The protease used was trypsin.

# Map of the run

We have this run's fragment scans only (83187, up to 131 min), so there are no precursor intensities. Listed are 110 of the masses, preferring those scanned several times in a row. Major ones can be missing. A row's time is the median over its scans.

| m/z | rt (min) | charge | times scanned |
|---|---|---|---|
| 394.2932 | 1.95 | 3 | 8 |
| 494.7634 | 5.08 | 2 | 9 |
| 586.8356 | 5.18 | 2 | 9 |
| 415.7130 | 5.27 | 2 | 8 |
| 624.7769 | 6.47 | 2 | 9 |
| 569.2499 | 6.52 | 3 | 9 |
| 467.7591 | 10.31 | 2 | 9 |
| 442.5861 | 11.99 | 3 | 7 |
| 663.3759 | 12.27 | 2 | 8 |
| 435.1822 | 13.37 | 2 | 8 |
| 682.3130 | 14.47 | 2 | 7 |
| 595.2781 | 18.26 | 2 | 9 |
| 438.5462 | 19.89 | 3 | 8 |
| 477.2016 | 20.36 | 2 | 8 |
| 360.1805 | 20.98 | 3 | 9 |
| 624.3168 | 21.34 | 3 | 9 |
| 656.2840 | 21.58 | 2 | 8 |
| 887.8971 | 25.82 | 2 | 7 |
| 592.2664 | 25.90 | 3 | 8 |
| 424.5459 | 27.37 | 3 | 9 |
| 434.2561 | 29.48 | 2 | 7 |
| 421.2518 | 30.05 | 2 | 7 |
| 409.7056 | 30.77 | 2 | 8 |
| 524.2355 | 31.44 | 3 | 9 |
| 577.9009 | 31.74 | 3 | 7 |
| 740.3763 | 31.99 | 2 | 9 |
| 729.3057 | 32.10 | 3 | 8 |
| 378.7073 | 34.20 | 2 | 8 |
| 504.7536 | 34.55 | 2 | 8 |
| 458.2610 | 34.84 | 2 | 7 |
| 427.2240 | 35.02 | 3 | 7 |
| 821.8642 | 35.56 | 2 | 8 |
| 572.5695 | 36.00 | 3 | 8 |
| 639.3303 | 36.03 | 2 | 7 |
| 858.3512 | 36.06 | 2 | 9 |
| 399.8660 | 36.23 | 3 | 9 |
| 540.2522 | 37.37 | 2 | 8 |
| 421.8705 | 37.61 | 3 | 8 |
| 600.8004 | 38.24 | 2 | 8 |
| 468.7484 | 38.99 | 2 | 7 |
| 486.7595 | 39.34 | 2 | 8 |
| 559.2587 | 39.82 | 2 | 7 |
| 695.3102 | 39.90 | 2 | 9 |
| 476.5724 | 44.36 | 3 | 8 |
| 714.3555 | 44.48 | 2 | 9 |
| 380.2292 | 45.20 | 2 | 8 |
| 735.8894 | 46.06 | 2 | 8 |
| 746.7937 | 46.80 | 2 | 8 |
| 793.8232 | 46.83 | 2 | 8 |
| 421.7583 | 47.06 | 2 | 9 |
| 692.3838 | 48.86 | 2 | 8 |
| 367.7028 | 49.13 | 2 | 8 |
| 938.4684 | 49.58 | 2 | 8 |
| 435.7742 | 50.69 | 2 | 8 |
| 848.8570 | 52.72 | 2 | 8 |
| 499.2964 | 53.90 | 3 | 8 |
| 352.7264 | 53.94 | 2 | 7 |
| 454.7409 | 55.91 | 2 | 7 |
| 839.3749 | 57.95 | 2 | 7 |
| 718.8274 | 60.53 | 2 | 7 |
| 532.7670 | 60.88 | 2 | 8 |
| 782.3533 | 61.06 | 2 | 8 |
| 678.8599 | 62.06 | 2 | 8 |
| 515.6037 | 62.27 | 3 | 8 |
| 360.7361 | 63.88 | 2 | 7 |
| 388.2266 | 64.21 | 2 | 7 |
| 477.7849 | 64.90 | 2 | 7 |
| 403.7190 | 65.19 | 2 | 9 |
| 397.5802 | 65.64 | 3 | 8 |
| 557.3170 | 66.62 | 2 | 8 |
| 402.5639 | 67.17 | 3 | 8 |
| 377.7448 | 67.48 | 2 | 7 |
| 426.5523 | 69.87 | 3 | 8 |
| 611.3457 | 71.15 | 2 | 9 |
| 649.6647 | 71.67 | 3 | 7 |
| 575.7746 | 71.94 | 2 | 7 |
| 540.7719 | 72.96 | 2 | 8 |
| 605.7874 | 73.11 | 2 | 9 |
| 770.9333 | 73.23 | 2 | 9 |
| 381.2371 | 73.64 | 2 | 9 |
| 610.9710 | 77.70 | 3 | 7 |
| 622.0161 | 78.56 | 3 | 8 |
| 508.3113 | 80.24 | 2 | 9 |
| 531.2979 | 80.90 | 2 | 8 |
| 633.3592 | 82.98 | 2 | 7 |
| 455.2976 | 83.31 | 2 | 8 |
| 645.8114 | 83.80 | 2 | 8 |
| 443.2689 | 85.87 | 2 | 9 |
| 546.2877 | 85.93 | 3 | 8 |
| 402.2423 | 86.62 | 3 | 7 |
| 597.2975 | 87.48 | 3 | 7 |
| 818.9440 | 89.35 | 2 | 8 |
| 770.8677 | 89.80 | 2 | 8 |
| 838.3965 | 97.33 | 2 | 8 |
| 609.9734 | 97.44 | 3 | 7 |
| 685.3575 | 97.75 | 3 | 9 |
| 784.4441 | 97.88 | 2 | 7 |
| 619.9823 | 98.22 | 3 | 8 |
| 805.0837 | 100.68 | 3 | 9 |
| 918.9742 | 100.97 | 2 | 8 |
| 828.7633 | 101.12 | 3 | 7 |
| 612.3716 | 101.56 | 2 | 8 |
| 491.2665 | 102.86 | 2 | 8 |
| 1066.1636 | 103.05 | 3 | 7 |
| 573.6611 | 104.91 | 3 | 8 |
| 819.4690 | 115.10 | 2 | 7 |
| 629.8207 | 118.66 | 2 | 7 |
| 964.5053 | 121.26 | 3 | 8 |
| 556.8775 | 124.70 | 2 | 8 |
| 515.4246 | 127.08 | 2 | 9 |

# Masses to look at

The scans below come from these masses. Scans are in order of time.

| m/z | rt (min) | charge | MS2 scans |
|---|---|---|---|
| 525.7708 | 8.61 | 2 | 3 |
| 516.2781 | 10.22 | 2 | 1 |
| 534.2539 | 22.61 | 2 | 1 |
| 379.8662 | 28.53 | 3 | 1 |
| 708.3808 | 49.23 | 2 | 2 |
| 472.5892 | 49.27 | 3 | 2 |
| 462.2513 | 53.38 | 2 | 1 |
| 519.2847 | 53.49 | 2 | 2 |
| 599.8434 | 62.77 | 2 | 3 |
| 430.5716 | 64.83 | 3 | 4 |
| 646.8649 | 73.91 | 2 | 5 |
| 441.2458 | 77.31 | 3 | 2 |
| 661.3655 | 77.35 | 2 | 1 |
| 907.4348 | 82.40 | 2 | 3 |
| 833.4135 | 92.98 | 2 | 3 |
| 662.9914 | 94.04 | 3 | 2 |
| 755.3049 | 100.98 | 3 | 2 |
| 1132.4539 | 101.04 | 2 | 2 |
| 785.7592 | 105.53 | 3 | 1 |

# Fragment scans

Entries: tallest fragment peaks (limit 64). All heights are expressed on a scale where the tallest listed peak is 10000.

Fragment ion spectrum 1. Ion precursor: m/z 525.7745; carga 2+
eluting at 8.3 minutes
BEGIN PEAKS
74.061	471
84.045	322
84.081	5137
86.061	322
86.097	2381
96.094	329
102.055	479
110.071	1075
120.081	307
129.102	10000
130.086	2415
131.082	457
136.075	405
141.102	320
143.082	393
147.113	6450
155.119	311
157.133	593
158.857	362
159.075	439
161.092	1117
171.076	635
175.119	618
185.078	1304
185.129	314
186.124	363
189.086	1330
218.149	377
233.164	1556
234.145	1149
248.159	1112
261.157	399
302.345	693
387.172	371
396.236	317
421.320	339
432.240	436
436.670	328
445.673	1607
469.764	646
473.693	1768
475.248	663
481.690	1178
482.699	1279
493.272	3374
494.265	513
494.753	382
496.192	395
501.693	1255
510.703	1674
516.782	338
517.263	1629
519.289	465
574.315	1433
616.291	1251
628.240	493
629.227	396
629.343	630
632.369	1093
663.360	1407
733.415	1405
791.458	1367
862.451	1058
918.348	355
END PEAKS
Assigned peaks: y1 (147.113) | y2 (248.159) | y4 (519.289) | y5 (632.369) | y6 (733.415) | y7 (862.451) | y8^2+ (475.248) | b2 (189.086) | y1-H2O (129.102) | y1-NH3 (130.086) | b2-H2O (171.076) | a1 (74.061) | a2 (161.092) | prec-NH3^2+ (517.263) | immonium E-H2O (84.045) | immonium K-NH3 (84.081) | immonium L/I (86.097) | immonium E (102.055)
Top hit: TSETIDRTK (prob. 0.98)

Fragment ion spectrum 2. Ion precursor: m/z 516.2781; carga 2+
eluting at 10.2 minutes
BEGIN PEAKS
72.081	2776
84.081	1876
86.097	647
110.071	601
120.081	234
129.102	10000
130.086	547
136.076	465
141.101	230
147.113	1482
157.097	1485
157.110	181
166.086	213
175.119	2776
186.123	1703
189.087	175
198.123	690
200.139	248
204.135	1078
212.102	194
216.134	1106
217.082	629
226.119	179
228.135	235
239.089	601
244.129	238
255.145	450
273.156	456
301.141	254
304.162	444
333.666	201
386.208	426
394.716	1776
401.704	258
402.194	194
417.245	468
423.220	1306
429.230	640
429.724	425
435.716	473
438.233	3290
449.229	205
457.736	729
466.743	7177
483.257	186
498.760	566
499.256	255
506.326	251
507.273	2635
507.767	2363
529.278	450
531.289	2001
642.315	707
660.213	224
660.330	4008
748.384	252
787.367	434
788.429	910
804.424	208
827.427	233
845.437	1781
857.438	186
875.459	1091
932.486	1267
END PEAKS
Assigned peaks: y1 (175.119) | y2 (304.162) | y3 (417.245) | y4 (531.289) | y5 (660.330) | y6 (788.429) | y6^2+ (394.716) | y7 (875.459) | y7^2+ (438.233) | y8 (932.486) | y8^2+ (466.743) | b2 (157.097) | b3 (244.129) | b8 (857.438) | y5-H2O (642.315) | y6-NH3^2+ (386.208) | y7-NH3^2+ (429.724) | y8-H2O^2+ (457.736) | b3-H2O (226.119) | b5-H2O (483.257) | a2 (129.102) | a3 (216.134) | prec-H2O^2+ (507.273) | prec-NH3^2+ (507.767) | internal NL-CO (200.139) | internal NL (228.135) | internal GSK-H2O (255.145) | internal GSK (273.156) | immonium V (72.081) | immonium K-NH3 (84.081) | immonium L/I (86.097)
Top hit: VGSKENLER (prob. 0.99)

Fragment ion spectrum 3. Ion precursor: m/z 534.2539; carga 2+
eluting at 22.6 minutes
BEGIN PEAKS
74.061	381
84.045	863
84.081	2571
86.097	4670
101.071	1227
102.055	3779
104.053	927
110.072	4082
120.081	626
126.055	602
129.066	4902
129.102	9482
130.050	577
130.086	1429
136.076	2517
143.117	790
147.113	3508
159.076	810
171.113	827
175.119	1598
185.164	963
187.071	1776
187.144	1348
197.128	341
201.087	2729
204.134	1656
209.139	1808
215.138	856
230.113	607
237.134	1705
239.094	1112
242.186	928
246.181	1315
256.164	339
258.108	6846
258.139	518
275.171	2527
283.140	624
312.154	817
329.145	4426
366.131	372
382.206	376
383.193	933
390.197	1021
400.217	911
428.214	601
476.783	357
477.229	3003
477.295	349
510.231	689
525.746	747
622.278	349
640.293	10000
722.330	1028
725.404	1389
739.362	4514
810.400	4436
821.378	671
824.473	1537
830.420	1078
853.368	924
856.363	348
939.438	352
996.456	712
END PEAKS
Assigned peaks: y1 (147.113) | y2 (204.134) | y3 (275.171) | y4 (390.197) | y5 (477.229) | y6 (640.293) | y7 (739.362) | y8 (810.400) | y9 (939.438) | y10 (996.456) | b2 (129.066) | b3 (258.108) | b4 (329.145) | b5 (428.214) | y1-H2O (129.102) | y1-NH3 (130.086) | y6-H2O (622.278) | y7-NH3 (722.330) | a2 (101.071) | a3 (230.113) | a5 (400.217) | internal AV-CO (143.117) | internal GE-CO (159.076) | internal AV (171.113) | internal GE (187.071) | internal EA (201.087) | internal YSD (366.131) | immonium E-H2O (84.045) | immonium K-NH3 (84.081) | immonium E (102.055) | immonium Y (136.076)
Top hit: AGEAVYSDAGK (prob. 0.99)

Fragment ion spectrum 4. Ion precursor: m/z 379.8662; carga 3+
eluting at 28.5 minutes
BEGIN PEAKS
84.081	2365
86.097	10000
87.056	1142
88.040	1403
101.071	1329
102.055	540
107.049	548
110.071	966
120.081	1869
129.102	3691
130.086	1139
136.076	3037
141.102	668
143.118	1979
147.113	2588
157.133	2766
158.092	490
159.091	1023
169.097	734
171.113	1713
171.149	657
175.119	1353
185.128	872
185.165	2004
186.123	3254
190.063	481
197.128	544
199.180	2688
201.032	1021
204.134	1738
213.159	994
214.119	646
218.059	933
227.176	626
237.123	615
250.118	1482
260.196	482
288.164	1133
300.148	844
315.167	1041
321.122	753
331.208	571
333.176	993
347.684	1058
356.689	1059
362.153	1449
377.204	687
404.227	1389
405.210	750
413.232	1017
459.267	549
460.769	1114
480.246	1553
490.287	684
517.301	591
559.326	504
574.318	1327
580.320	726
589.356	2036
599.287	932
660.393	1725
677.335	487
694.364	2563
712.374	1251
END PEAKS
Assigned peaks: y1 (147.113) | y4 (580.320) | y5 (694.364) | y5^2+ (347.684) | y6^2+ (404.227) | y7^2+ (460.769) | b2 (218.059) | y1-H2O (129.102) | y1-NH3 (130.086) | y5-NH3 (677.335) | a2 (190.063) | immonium K-NH3 (84.081) | immonium L/I (86.097) | immonium N (87.056) | immonium Y (136.076)
Top hit: GC(cam)LINYNRK (prob. 0.95)

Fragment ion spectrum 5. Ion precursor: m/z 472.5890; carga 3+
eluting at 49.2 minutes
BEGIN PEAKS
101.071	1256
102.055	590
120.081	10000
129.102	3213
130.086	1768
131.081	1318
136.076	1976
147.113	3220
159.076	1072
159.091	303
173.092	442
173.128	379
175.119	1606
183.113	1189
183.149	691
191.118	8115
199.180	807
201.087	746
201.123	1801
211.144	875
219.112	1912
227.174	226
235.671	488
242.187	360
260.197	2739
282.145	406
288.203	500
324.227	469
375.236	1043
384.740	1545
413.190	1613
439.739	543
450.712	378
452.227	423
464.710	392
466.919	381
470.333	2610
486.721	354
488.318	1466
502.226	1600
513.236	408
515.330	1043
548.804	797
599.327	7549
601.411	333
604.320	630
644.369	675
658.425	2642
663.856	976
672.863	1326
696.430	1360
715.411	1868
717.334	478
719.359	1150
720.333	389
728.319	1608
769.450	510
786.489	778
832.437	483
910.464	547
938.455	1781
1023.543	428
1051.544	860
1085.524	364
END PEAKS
Assigned peaks: y1 (147.113) | y2 (260.197) | y4 (470.333) | y4^2+ (235.671) | y6 (696.430) | y9^2+ (548.804) | y10^2+ (599.327) | y11^2+ (672.863) | b2 (219.112) | b6 (720.333) | y1-H2O (129.102) | y1-NH3 (130.086) | y2-H2O (242.187) | y11-H2O^2+ (663.856) | b8-H2O^2+ (464.710) | b9-H2O^2+ (513.236) | a2 (191.118) | internal PI-CO (183.149) | internal II-CO (199.180) | internal PI (211.144) | internal II (227.174) | internal PII (324.227) | internal TERD (502.226) | immonium E (102.055) | immonium F (120.081)
Top hit: AFTERDPEPIIK (prob. 0.50); or AFTERDPEPILK (prob. 0.50)
I/L variants: identical fragment masses.
Another precursor seems to contribute: SAQGILTVR/2 at m/z 472.78, with b2 (159.076) | y1 (175.119) | y3 (375.236) | y4 (488.318) | y6 (658.425) | y7 (786.489)

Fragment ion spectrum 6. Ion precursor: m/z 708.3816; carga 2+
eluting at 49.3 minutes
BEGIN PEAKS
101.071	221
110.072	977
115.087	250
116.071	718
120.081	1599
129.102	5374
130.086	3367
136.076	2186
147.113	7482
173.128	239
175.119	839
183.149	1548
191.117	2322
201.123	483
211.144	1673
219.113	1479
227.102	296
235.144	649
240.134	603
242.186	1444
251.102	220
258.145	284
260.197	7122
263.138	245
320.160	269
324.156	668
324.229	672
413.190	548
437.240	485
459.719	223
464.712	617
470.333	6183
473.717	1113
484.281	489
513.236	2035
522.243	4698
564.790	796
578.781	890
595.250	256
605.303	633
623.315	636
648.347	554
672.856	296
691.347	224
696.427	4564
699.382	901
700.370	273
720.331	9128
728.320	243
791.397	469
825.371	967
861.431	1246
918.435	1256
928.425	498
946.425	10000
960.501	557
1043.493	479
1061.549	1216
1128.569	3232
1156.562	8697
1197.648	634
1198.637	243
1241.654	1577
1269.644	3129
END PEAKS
Assigned peaks: y1 (147.113) | y2 (260.197) | y4 (470.333) | y6 (696.427) | y8^2+ (484.281) | y10 (1197.648) | y11^2+ (672.856) | b2 (219.113) | b3 (320.160) | b5 (605.303) | b6 (720.331) | b8 (946.425) | b8^2+ (473.717) | b9^2+ (522.243) | b10 (1156.562) | b10^2+ (578.781) | b11 (1269.644) | y1-H2O (129.102) | y1-NH3 (130.086) | y2-H2O (242.186) | b8-H2O^2+ (464.712) | b9-H2O^2+ (513.236) | a2 (191.117) | a8 (918.435) | a10 (1128.569) | a11 (1241.654) | internal PI-CO (183.149) | internal PI (211.144) | internal PE (227.102) | internal PEP (324.156) | internal PII (324.229) | internal PEPI (437.240) | immonium F (120.081)
Top hit: AFTERDPEPIIK (prob. 0.50); or AFTERDPEPILK (prob. 0.50)
I/L variants: identical fragment masses.

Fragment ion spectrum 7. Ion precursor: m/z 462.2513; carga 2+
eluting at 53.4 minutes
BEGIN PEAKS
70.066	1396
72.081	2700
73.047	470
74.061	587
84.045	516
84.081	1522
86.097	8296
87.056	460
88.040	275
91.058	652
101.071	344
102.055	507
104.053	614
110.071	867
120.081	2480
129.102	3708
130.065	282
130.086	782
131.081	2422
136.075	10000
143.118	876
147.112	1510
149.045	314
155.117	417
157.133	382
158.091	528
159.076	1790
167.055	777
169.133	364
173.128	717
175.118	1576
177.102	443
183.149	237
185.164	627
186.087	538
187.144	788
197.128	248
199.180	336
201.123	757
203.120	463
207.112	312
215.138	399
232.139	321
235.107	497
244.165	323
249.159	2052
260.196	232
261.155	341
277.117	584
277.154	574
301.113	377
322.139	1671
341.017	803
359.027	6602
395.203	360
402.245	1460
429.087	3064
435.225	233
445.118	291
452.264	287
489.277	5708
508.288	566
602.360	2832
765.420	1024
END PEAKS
Assigned peaks: y1 (175.118) | y2 (232.139) | y4 (402.245) | y5 (489.277) | y6 (602.360) | y7 (765.420) | b2 (159.076) | b3 (322.139) | b4 (435.225) | y1-NH3 (158.091) | a2 (131.081) | internal LS-CO (173.128) | internal LS (201.123) | internal AY-CO (207.112) | internal AY (235.107) | internal YL-CO (249.159) | internal YL (277.154) | immonium L/I (86.097) | immonium Y (136.075)
Top hit: SAYLSGLGR (prob. 0.99)

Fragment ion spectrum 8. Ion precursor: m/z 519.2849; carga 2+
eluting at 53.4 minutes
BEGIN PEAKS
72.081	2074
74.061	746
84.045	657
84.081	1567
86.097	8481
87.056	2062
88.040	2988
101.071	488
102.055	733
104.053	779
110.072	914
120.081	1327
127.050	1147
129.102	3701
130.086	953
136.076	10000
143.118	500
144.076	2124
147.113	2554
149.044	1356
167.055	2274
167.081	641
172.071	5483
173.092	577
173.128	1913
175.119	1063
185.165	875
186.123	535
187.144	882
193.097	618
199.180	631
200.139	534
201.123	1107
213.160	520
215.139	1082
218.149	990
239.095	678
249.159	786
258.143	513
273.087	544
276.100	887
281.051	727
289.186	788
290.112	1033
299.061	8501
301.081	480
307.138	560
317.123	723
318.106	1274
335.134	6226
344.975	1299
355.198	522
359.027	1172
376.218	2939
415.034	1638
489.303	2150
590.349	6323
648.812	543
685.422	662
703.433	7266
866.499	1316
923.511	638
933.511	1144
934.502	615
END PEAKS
Assigned peaks: y1 (147.113) | y2 (218.149) | y3 (289.186) | y4 (376.218) | y5 (489.303) | y6 (590.349) | y7 (703.433) | y8 (866.499) | y9 (923.511) | b2 (172.071) | b3 (335.134) | y1-H2O (129.102) | y1-NH3 (130.086) | y2-H2O (200.139) | y2-NH3 (201.123) | y7-H2O (685.422) | b3-H2O (317.123) | b3-NH3 (318.106) | a1 (87.056) | a2 (144.076) | a3 (307.138) | internal LT-CO (187.144) | internal LT (215.139) | immonium T (74.061) | immonium K-NH3 (84.081) | immonium L/I (86.097) | immonium Y (136.076)
Top hit: NGYLTISAAK (prob. 0.99)

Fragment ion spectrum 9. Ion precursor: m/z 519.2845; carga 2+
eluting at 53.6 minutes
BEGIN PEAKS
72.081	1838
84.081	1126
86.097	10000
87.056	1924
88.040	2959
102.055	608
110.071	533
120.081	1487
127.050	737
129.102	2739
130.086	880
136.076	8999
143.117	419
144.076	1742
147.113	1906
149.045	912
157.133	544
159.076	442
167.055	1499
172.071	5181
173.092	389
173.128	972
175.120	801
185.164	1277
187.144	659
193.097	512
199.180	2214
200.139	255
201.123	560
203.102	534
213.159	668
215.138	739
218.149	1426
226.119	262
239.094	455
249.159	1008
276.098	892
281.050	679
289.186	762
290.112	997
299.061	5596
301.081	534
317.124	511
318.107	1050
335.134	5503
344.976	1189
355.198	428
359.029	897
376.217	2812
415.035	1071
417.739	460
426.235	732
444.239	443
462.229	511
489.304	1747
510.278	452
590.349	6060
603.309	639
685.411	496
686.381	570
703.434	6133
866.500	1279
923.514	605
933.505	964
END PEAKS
The same precursor as scan 8 and at about the same time. The peaks in common include that scan's y2, y3, y4, y5, y6, y7, y8 and y9.
Assigned peaks: y1 (147.113) | y2 (218.149) | y3 (289.186) | y4 (376.217) | y5 (489.304) | y6 (590.349) | y7 (703.434) | y8 (866.500) | y9 (923.514) | b2 (172.071) | b3 (335.134) | y1-H2O (129.102) | y1-NH3 (130.086) | y2-H2O (200.139) | y2-NH3 (201.123) | b3-H2O (317.124) | b3-NH3 (318.107) | a1 (87.056) | a2 (144.076) | prec-H2O^2+ (510.278) | internal SA (159.076) | internal LT-CO (187.144) | internal LT (215.138) | immonium K-NH3 (84.081) | immonium L/I (86.097) | immonium Y (136.076)
Top hit: NGYLTISAAK (prob. 0.99)

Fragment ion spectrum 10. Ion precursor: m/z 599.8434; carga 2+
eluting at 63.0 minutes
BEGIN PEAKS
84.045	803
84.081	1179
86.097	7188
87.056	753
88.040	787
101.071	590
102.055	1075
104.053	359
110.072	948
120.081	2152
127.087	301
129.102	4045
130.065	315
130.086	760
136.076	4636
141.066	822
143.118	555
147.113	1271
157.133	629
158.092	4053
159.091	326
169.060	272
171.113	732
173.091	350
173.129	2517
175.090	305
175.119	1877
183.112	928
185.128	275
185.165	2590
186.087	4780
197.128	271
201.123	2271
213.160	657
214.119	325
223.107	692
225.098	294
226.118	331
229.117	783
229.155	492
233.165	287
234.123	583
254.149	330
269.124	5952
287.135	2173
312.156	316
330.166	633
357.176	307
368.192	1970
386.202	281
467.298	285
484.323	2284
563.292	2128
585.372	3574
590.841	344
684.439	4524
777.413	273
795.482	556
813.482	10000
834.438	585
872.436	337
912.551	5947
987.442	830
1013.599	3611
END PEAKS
Assigned peaks: none
Top hit: none found

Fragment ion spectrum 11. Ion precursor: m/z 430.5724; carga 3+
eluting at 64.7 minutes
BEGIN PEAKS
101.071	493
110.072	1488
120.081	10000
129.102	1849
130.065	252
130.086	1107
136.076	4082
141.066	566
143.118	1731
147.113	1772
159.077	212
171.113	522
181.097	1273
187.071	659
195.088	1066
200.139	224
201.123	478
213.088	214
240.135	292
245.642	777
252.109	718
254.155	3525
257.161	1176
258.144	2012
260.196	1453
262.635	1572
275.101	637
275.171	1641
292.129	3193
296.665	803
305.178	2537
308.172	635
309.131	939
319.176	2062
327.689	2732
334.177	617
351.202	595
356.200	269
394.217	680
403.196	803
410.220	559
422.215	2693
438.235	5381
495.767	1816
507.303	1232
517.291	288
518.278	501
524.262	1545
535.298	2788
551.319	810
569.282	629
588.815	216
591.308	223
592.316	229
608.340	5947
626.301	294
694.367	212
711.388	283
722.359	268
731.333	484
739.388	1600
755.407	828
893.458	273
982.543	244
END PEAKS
Assigned peaks: y1 (147.113) | y2 (275.171) | y3 (438.235) | y4 (551.319) | y5 (608.340) | y6 (755.407) | y8 (982.543) | y10^2+ (588.815) | b2 (171.113) | b3 (308.172) | b4 (422.215) | b5 (535.298) | b7 (739.388) | y1-H2O (129.102) | y1-NH3 (130.086) | y2-H2O (257.161) | y2-NH3 (258.144) | y5-NH3 (591.308) | b5-H2O (517.291) | b7-NH3 (722.359) | a2 (143.118) | a4 (394.217) | a5 (507.303) | internal GH (195.088) | internal HN (252.109) | internal YQ (292.129) | internal GHN (309.131) | internal GIY (334.177) | immonium Q (101.071) | immonium H (110.072) | immonium F (120.081) | immonium Y (136.076)
Top hit: LGHNLFGIYQK (prob. 0.99)

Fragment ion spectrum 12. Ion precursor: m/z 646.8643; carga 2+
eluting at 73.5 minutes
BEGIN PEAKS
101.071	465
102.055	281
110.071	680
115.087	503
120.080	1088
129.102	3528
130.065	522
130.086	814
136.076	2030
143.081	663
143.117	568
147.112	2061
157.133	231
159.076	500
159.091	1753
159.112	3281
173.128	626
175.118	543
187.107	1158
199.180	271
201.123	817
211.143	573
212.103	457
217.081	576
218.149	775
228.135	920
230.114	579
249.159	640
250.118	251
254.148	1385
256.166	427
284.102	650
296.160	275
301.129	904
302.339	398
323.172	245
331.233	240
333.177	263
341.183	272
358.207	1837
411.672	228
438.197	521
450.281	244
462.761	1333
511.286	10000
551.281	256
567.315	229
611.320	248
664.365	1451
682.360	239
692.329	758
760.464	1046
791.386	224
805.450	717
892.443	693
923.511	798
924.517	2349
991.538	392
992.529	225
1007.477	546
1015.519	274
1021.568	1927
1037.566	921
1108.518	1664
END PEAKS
Assigned peaks: y1 (147.112) | y2 (218.149) | y3 (331.233) | y8 (923.511) | y9 (1037.566) | b2 (143.081) | b3 (256.166) | y1-H2O (129.102) | y1-NH3 (130.086) | y2-NH3 (201.123) | y10-NH3^2+ (567.315) | a2 (115.087) | immonium Y (136.076)
Top hit: AALNYINTTLAK (prob. 0.99)

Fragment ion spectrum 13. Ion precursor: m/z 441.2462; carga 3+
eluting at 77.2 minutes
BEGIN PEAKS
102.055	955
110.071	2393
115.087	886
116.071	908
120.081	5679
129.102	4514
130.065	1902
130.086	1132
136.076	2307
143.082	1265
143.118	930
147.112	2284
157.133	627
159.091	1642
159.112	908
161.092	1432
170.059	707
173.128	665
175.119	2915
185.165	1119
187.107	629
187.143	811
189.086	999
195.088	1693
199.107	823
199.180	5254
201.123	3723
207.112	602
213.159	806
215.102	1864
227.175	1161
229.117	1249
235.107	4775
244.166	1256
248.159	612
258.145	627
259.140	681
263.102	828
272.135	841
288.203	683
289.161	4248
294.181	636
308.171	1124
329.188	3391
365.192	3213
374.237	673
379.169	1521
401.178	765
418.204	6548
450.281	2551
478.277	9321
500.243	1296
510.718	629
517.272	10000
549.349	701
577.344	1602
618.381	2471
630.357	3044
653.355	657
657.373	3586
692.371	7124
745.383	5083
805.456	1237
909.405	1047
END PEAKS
Assigned peaks: y1 (175.119) | y2 (289.161) | y3 (418.204) | y4 (517.272) | y4^2+ (259.140) | y5 (630.357) | y6 (745.383) | b2 (195.088) | b3 (308.171) | b4 (365.192) | b6 (577.344) | b7 (692.371) | b8 (805.456) | y2-NH3 (272.135) | y3-NH3 (401.178) | y4-NH3 (500.243) | a6 (549.349) | immonium E (102.055) | immonium H (110.071)
Top hit: HGIGVIDIVENR (prob. 0.95)

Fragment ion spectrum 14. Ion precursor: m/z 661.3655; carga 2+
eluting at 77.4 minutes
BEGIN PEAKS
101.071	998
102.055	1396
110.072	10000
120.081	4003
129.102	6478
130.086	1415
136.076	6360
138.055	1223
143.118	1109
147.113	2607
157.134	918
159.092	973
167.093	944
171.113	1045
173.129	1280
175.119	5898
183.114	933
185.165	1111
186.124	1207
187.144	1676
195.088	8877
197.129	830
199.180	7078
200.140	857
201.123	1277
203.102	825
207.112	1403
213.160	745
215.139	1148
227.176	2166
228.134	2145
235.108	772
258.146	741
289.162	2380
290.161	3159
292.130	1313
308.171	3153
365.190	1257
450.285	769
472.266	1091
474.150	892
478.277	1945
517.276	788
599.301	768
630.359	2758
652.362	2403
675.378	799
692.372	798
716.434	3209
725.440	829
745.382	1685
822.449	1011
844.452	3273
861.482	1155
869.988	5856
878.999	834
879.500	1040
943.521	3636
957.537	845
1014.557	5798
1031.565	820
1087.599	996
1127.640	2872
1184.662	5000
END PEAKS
Same neutral mass as scan 13, in a different charge state and at about the same time. The peaks in common include scan 13's b3, b4, b7, y1, y2, y4, y5 and y6.
Assigned peaks: y1 (175.119) | y2 (289.162) | y4 (517.276) | y5 (630.359) | y6 (745.382) | y8 (957.537) | y9 (1014.557) | y10 (1127.640) | y11 (1184.662) | b2 (195.088) | b3 (308.171) | b4 (365.190) | b7 (692.372) | b3-H2O (290.161) | a2 (167.093) | prec-H2O^2+ (652.362) | internal GI-CO (143.118) | internal GI (171.113) | internal VI-CO (185.165) | internal VI (213.160) | internal GIG (228.134) | immonium E (102.055) | immonium H (110.072)
Top hit: HGIGVIDIVENR (prob. 0.80); or HGIGIVDIVENR (prob. 0.15)
The peaks leave doubt about the order of one residue pair.

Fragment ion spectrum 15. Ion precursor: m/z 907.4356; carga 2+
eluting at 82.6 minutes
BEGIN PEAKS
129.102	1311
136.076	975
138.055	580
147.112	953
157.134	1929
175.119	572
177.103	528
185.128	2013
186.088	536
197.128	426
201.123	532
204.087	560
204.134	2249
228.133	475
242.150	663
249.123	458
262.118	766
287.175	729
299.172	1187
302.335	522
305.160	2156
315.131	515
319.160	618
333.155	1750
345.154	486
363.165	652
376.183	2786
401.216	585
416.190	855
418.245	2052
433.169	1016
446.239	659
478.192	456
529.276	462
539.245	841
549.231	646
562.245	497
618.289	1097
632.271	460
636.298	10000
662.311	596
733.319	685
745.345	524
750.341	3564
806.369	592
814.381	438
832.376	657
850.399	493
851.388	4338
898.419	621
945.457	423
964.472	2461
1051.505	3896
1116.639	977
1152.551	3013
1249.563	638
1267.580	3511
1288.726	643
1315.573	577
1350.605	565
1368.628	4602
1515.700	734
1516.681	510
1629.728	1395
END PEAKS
Assigned peaks: y1 (147.112) | y2 (204.134) | y3 (319.160) | y4 (376.183) | y5 (539.245) | y6 (636.298) | y7 (750.341) | y8 (851.388) | y9 (964.472) | y10 (1051.505) | y11 (1152.551) | y12 (1267.580) | y13 (1368.628) | y14 (1515.700) | y16 (1629.728) | b2 (185.128) | b3 (242.150) | b4 (299.172) | b5 (446.239) | b7 (662.311) | b9 (850.399) | y1-H2O (129.102) | y6-H2O (618.289) | y7-NH3 (733.319) | y12-H2O (1249.563) | y13-H2O (1350.605) | y16-H2O^2+ (806.369) | b6-H2O (529.276) | b8-H2O (745.345) | b9-H2O (832.376) | a2 (157.134) | a5 (418.245) | internal AGG (186.088) | internal SL (201.123) | internal FT (249.123) | internal GGF (262.118) | internal AGGF (333.155) | internal GGFT (363.165) | internal PYGD (433.169) | immonium Y (136.076)
Top hit: IAGGFTDTSLTNPYGDGK (prob. 0.99)

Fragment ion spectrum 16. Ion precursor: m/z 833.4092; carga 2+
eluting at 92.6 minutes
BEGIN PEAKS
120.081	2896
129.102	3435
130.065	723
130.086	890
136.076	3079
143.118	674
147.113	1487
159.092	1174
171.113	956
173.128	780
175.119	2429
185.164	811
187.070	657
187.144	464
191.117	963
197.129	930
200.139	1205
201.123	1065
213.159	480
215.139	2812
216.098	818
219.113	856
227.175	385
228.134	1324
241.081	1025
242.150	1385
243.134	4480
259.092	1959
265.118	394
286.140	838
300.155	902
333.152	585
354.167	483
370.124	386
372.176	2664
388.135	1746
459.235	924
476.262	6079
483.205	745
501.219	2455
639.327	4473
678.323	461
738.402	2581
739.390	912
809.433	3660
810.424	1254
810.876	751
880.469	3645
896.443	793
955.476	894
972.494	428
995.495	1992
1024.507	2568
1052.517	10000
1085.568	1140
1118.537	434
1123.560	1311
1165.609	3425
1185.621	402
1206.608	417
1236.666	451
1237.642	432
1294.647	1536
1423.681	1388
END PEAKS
Assigned peaks: y1 (175.119) | y4 (476.262) | y5 (639.327) | y6 (738.402) | y7 (809.433) | y8 (880.469) | y9 (995.495) | y10 (1052.517) | y11 (1165.609) | y12 (1294.647) | y13 (1423.681) | b2 (243.134) | b3 (372.176) | b4 (501.219) | y4-NH3 (459.235) | b3-H2O (354.167) | b4-H2O (483.205) | a2 (215.139) | internal LG-CO (143.118) | internal LG (171.113) | internal EE-H2O (241.081) | internal AAV (242.150) | internal EE (259.092) | internal LGD (286.140) | internal EEE-H2O (370.124) | internal EEE (388.135) | immonium F (120.081) | immonium Y (136.076)
Top hit: IEEELGDAAVYPGFR (prob. 0.99)
Another precursor seems to contribute: GELQLVGATTLNEYR/2 at m/z 832.43, with b2 (187.070) | b3 (300.155) | y7 (896.443) | y9 (1024.507) | y11 (1236.666)

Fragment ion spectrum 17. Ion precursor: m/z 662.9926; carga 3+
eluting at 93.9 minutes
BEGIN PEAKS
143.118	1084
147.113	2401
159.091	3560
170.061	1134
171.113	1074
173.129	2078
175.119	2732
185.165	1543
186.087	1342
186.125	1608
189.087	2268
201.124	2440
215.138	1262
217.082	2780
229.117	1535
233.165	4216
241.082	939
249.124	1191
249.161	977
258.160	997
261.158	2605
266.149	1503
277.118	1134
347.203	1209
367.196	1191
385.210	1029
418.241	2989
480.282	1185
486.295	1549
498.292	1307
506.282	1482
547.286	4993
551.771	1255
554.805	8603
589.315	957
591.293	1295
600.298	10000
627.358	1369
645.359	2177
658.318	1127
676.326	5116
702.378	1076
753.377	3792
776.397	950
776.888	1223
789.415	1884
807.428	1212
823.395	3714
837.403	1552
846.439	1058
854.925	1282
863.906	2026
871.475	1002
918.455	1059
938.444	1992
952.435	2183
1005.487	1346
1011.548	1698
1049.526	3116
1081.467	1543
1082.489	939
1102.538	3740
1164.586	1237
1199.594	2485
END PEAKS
Assigned peaks: none
Top hit: unidentified

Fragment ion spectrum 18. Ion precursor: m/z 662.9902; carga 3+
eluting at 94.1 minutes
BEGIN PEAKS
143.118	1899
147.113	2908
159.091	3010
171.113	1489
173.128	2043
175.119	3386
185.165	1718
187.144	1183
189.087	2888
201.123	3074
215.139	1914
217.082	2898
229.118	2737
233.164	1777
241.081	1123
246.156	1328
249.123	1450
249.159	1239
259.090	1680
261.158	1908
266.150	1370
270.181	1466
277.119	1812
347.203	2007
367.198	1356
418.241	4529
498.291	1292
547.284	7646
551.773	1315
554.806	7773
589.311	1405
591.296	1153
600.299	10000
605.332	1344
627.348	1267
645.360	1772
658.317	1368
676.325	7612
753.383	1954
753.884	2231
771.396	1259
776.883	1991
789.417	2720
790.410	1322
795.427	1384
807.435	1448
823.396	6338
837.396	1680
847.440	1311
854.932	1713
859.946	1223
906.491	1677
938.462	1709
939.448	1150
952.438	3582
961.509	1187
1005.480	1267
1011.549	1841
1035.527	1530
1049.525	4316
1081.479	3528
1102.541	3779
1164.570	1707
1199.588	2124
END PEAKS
Assigned peaks: none
Top hit: unidentified

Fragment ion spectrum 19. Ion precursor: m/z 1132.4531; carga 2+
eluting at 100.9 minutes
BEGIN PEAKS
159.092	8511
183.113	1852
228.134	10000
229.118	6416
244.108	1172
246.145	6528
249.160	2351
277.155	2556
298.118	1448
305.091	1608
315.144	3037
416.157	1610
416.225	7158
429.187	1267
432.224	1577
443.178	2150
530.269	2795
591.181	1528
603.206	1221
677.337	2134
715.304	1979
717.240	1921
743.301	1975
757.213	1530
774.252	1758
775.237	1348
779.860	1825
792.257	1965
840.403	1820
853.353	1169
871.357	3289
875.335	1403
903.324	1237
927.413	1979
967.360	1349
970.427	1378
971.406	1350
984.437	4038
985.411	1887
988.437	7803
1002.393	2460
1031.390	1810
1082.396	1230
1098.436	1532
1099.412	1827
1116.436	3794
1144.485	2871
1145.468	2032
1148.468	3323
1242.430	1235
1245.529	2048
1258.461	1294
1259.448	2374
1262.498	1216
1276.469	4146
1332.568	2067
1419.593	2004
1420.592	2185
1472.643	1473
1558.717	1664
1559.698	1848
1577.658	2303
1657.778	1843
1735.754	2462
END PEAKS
Assigned peaks: y2 (246.145) | y3 (432.224) | y9 (988.437) | y10 (1148.468) | y13 (1472.643) | b3 (305.091) | b6 (591.181) | b9 (792.257) | b11 (1002.393) | b12 (1116.436) | b13 (1276.469) | y2-H2O (228.134) | y2-NH3 (229.118) | y9-H2O (970.427) | y9-NH3 (971.406) | b9-H2O (774.252) | b9-NH3 (775.237) | b12-H2O (1098.436) | b12-NH3 (1099.412) | b13-H2O (1258.461) | b13-NH3 (1259.448) | internal GW (244.108) | internal WQ (315.144) | internal DGGW (416.157) | internal GGWQ (429.187) | internal PTED (443.178) | immonium W (159.092)
Top hit: SGC(cam)NGDSGGPLNC(cam)PTEDGGWQV (prob. 0.90)

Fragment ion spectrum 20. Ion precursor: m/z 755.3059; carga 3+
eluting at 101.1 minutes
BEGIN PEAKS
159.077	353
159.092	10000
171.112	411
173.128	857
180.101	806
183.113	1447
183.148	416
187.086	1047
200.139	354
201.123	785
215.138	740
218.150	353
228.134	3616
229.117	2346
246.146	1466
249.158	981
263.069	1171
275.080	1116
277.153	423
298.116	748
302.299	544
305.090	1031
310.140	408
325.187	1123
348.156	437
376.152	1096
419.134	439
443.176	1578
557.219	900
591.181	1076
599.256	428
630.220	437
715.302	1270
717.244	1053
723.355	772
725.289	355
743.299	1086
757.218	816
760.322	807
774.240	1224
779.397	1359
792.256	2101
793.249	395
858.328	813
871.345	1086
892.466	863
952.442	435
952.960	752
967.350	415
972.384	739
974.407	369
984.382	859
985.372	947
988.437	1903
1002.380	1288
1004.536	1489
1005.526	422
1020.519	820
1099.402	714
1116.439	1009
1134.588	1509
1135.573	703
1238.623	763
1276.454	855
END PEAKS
Same neutral mass as scan 19, in a different charge state and at about the same time. Shared peaks include scan 19's b3, b6, b9, b11, b12, b13, y2 and y9.
Assigned peaks: y2 (246.146) | y9 (988.437) | b3 (305.090) | b4 (419.134) | b6 (591.181) | b9 (792.256) | b11 (1002.380) | b12 (1116.439) | b13 (1276.454) | y2-H2O (228.134) | y2-NH3 (229.117) | b9-H2O (774.240) | b11-H2O (984.382) | b11-NH3 (985.372) | b12-NH3 (1099.402) | internal PLN (325.187) | internal PTED (443.176) | internal PTEDGG (557.219) | immonium W (159.092)
Top hit: SGC(cam)NGDSGGPLNC(cam)PTEDGGWQV (prob. 0.90)

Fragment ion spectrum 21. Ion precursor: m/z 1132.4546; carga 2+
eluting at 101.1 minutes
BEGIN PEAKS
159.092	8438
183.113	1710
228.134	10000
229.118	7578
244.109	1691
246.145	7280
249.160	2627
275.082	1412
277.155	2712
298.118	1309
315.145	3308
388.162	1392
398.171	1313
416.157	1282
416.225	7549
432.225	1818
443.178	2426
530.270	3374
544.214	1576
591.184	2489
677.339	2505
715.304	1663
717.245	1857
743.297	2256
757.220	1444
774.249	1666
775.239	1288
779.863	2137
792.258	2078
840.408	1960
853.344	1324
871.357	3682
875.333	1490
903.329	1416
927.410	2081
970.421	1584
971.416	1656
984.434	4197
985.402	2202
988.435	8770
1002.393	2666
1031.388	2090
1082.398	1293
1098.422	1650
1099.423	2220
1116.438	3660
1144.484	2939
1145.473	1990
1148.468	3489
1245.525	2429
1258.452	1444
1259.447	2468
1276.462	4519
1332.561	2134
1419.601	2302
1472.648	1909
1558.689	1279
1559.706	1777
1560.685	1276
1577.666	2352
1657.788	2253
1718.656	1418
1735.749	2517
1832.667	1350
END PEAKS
The same neutral mass as scan 20, in a different charge state and at about the same time. Shared peaks include that scan's b6, b9, b11, b12, b13, y2 and y9.
Assigned peaks: y2 (246.145) | y3 (432.225) | y9 (988.435) | y10 (1148.468) | y13 (1472.648) | b6 (591.184) | b9 (792.258) | b11 (1002.393) | b12 (1116.438) | b13 (1276.462) | b19 (1832.667) | y2-H2O (228.134) | y2-NH3 (229.118) | y9-H2O (970.421) | y9-NH3 (971.416) | b9-H2O (774.249) | b9-NH3 (775.239) | b12-H2O (1098.422) | b13-H2O (1258.452) | b13-NH3 (1259.447) | internal GW (244.109) | internal C(cam)N (275.082) | internal WQ (315.145) | internal LNC(cam) (388.162) | internal DGGW (416.157) | internal PTED (443.178) | immonium W (159.092) | b12-H2O iso1 (1099.423)
Top hit: SGC(cam)NGDSGGPLNC(cam)PTEDGGWQV (prob. 0.90)

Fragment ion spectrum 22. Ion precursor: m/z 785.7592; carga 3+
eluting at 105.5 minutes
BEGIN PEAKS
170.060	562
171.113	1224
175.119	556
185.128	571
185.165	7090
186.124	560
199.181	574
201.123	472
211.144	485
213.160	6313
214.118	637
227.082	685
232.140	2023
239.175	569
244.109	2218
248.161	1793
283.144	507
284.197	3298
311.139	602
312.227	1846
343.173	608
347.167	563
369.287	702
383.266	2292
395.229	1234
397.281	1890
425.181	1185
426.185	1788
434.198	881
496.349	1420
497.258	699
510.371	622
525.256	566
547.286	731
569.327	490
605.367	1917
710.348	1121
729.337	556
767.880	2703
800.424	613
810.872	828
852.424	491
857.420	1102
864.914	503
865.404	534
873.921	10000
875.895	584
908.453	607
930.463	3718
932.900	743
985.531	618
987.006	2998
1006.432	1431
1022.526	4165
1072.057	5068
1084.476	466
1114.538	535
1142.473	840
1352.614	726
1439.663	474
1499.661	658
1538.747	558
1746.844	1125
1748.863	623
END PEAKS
Assigned peaks: y2 (248.161) | y3 (395.229) | y5 (605.367) | y13^2+ (767.880) | y15 (1746.844) | y15^2+ (873.921) | y16^2+ (930.463) | y17^2+ (987.006) | y18^2+ (1022.526) | y19^2+ (1072.057) | b2 (213.160) | b3 (312.227) | b4 (383.266) | b5 (496.349) | y15-H2O^2+ (864.914) | y15-NH3^2+ (865.404) | a2 (185.165) | internal VA (171.113) | internal AL (185.128) | internal LP (211.144) | internal IVA (284.197) | internal IVAL (397.281)
Top hit: VIVALLPDSGDRYYSTPLFTK (prob. 0.90)

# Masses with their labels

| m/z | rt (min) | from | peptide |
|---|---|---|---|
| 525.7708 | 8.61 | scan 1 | TSETIDRTK |
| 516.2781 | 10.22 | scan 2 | VGSKENLER |
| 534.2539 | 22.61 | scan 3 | AGEAVYSDAGK |
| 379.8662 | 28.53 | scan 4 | GC(cam)LINYNRK |
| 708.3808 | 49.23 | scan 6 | AFTERDPEPIIK (I or L uncertain) |
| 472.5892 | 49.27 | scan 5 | AFTERDPEPIIK (I or L uncertain) |
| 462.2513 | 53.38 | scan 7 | SAYLSGLGR |
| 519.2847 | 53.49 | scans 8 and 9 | NGYLTISAAK |
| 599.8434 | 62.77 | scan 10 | not assigned |
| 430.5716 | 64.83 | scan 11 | LGHNLFGIYQK |
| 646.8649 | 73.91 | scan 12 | AALNYINTTLAK |
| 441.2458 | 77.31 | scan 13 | HGIGVIDIVENR |
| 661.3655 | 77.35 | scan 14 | HGIGVIDIVENR (uncertain) |
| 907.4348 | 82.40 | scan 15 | IAGGFTDTSLTNPYGDGK |
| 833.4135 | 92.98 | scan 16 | IEEELGDAAVYPGFR |
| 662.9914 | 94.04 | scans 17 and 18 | not assigned |
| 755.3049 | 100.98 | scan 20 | SGC(cam)NGDSGGPLNC(cam)PTEDGGWQV |
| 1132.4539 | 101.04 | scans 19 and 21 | SGC(cam)NGDSGGPLNC(cam)PTEDGGWQV |
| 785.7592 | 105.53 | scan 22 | VIVALLPDSGDRYYSTPLFTK |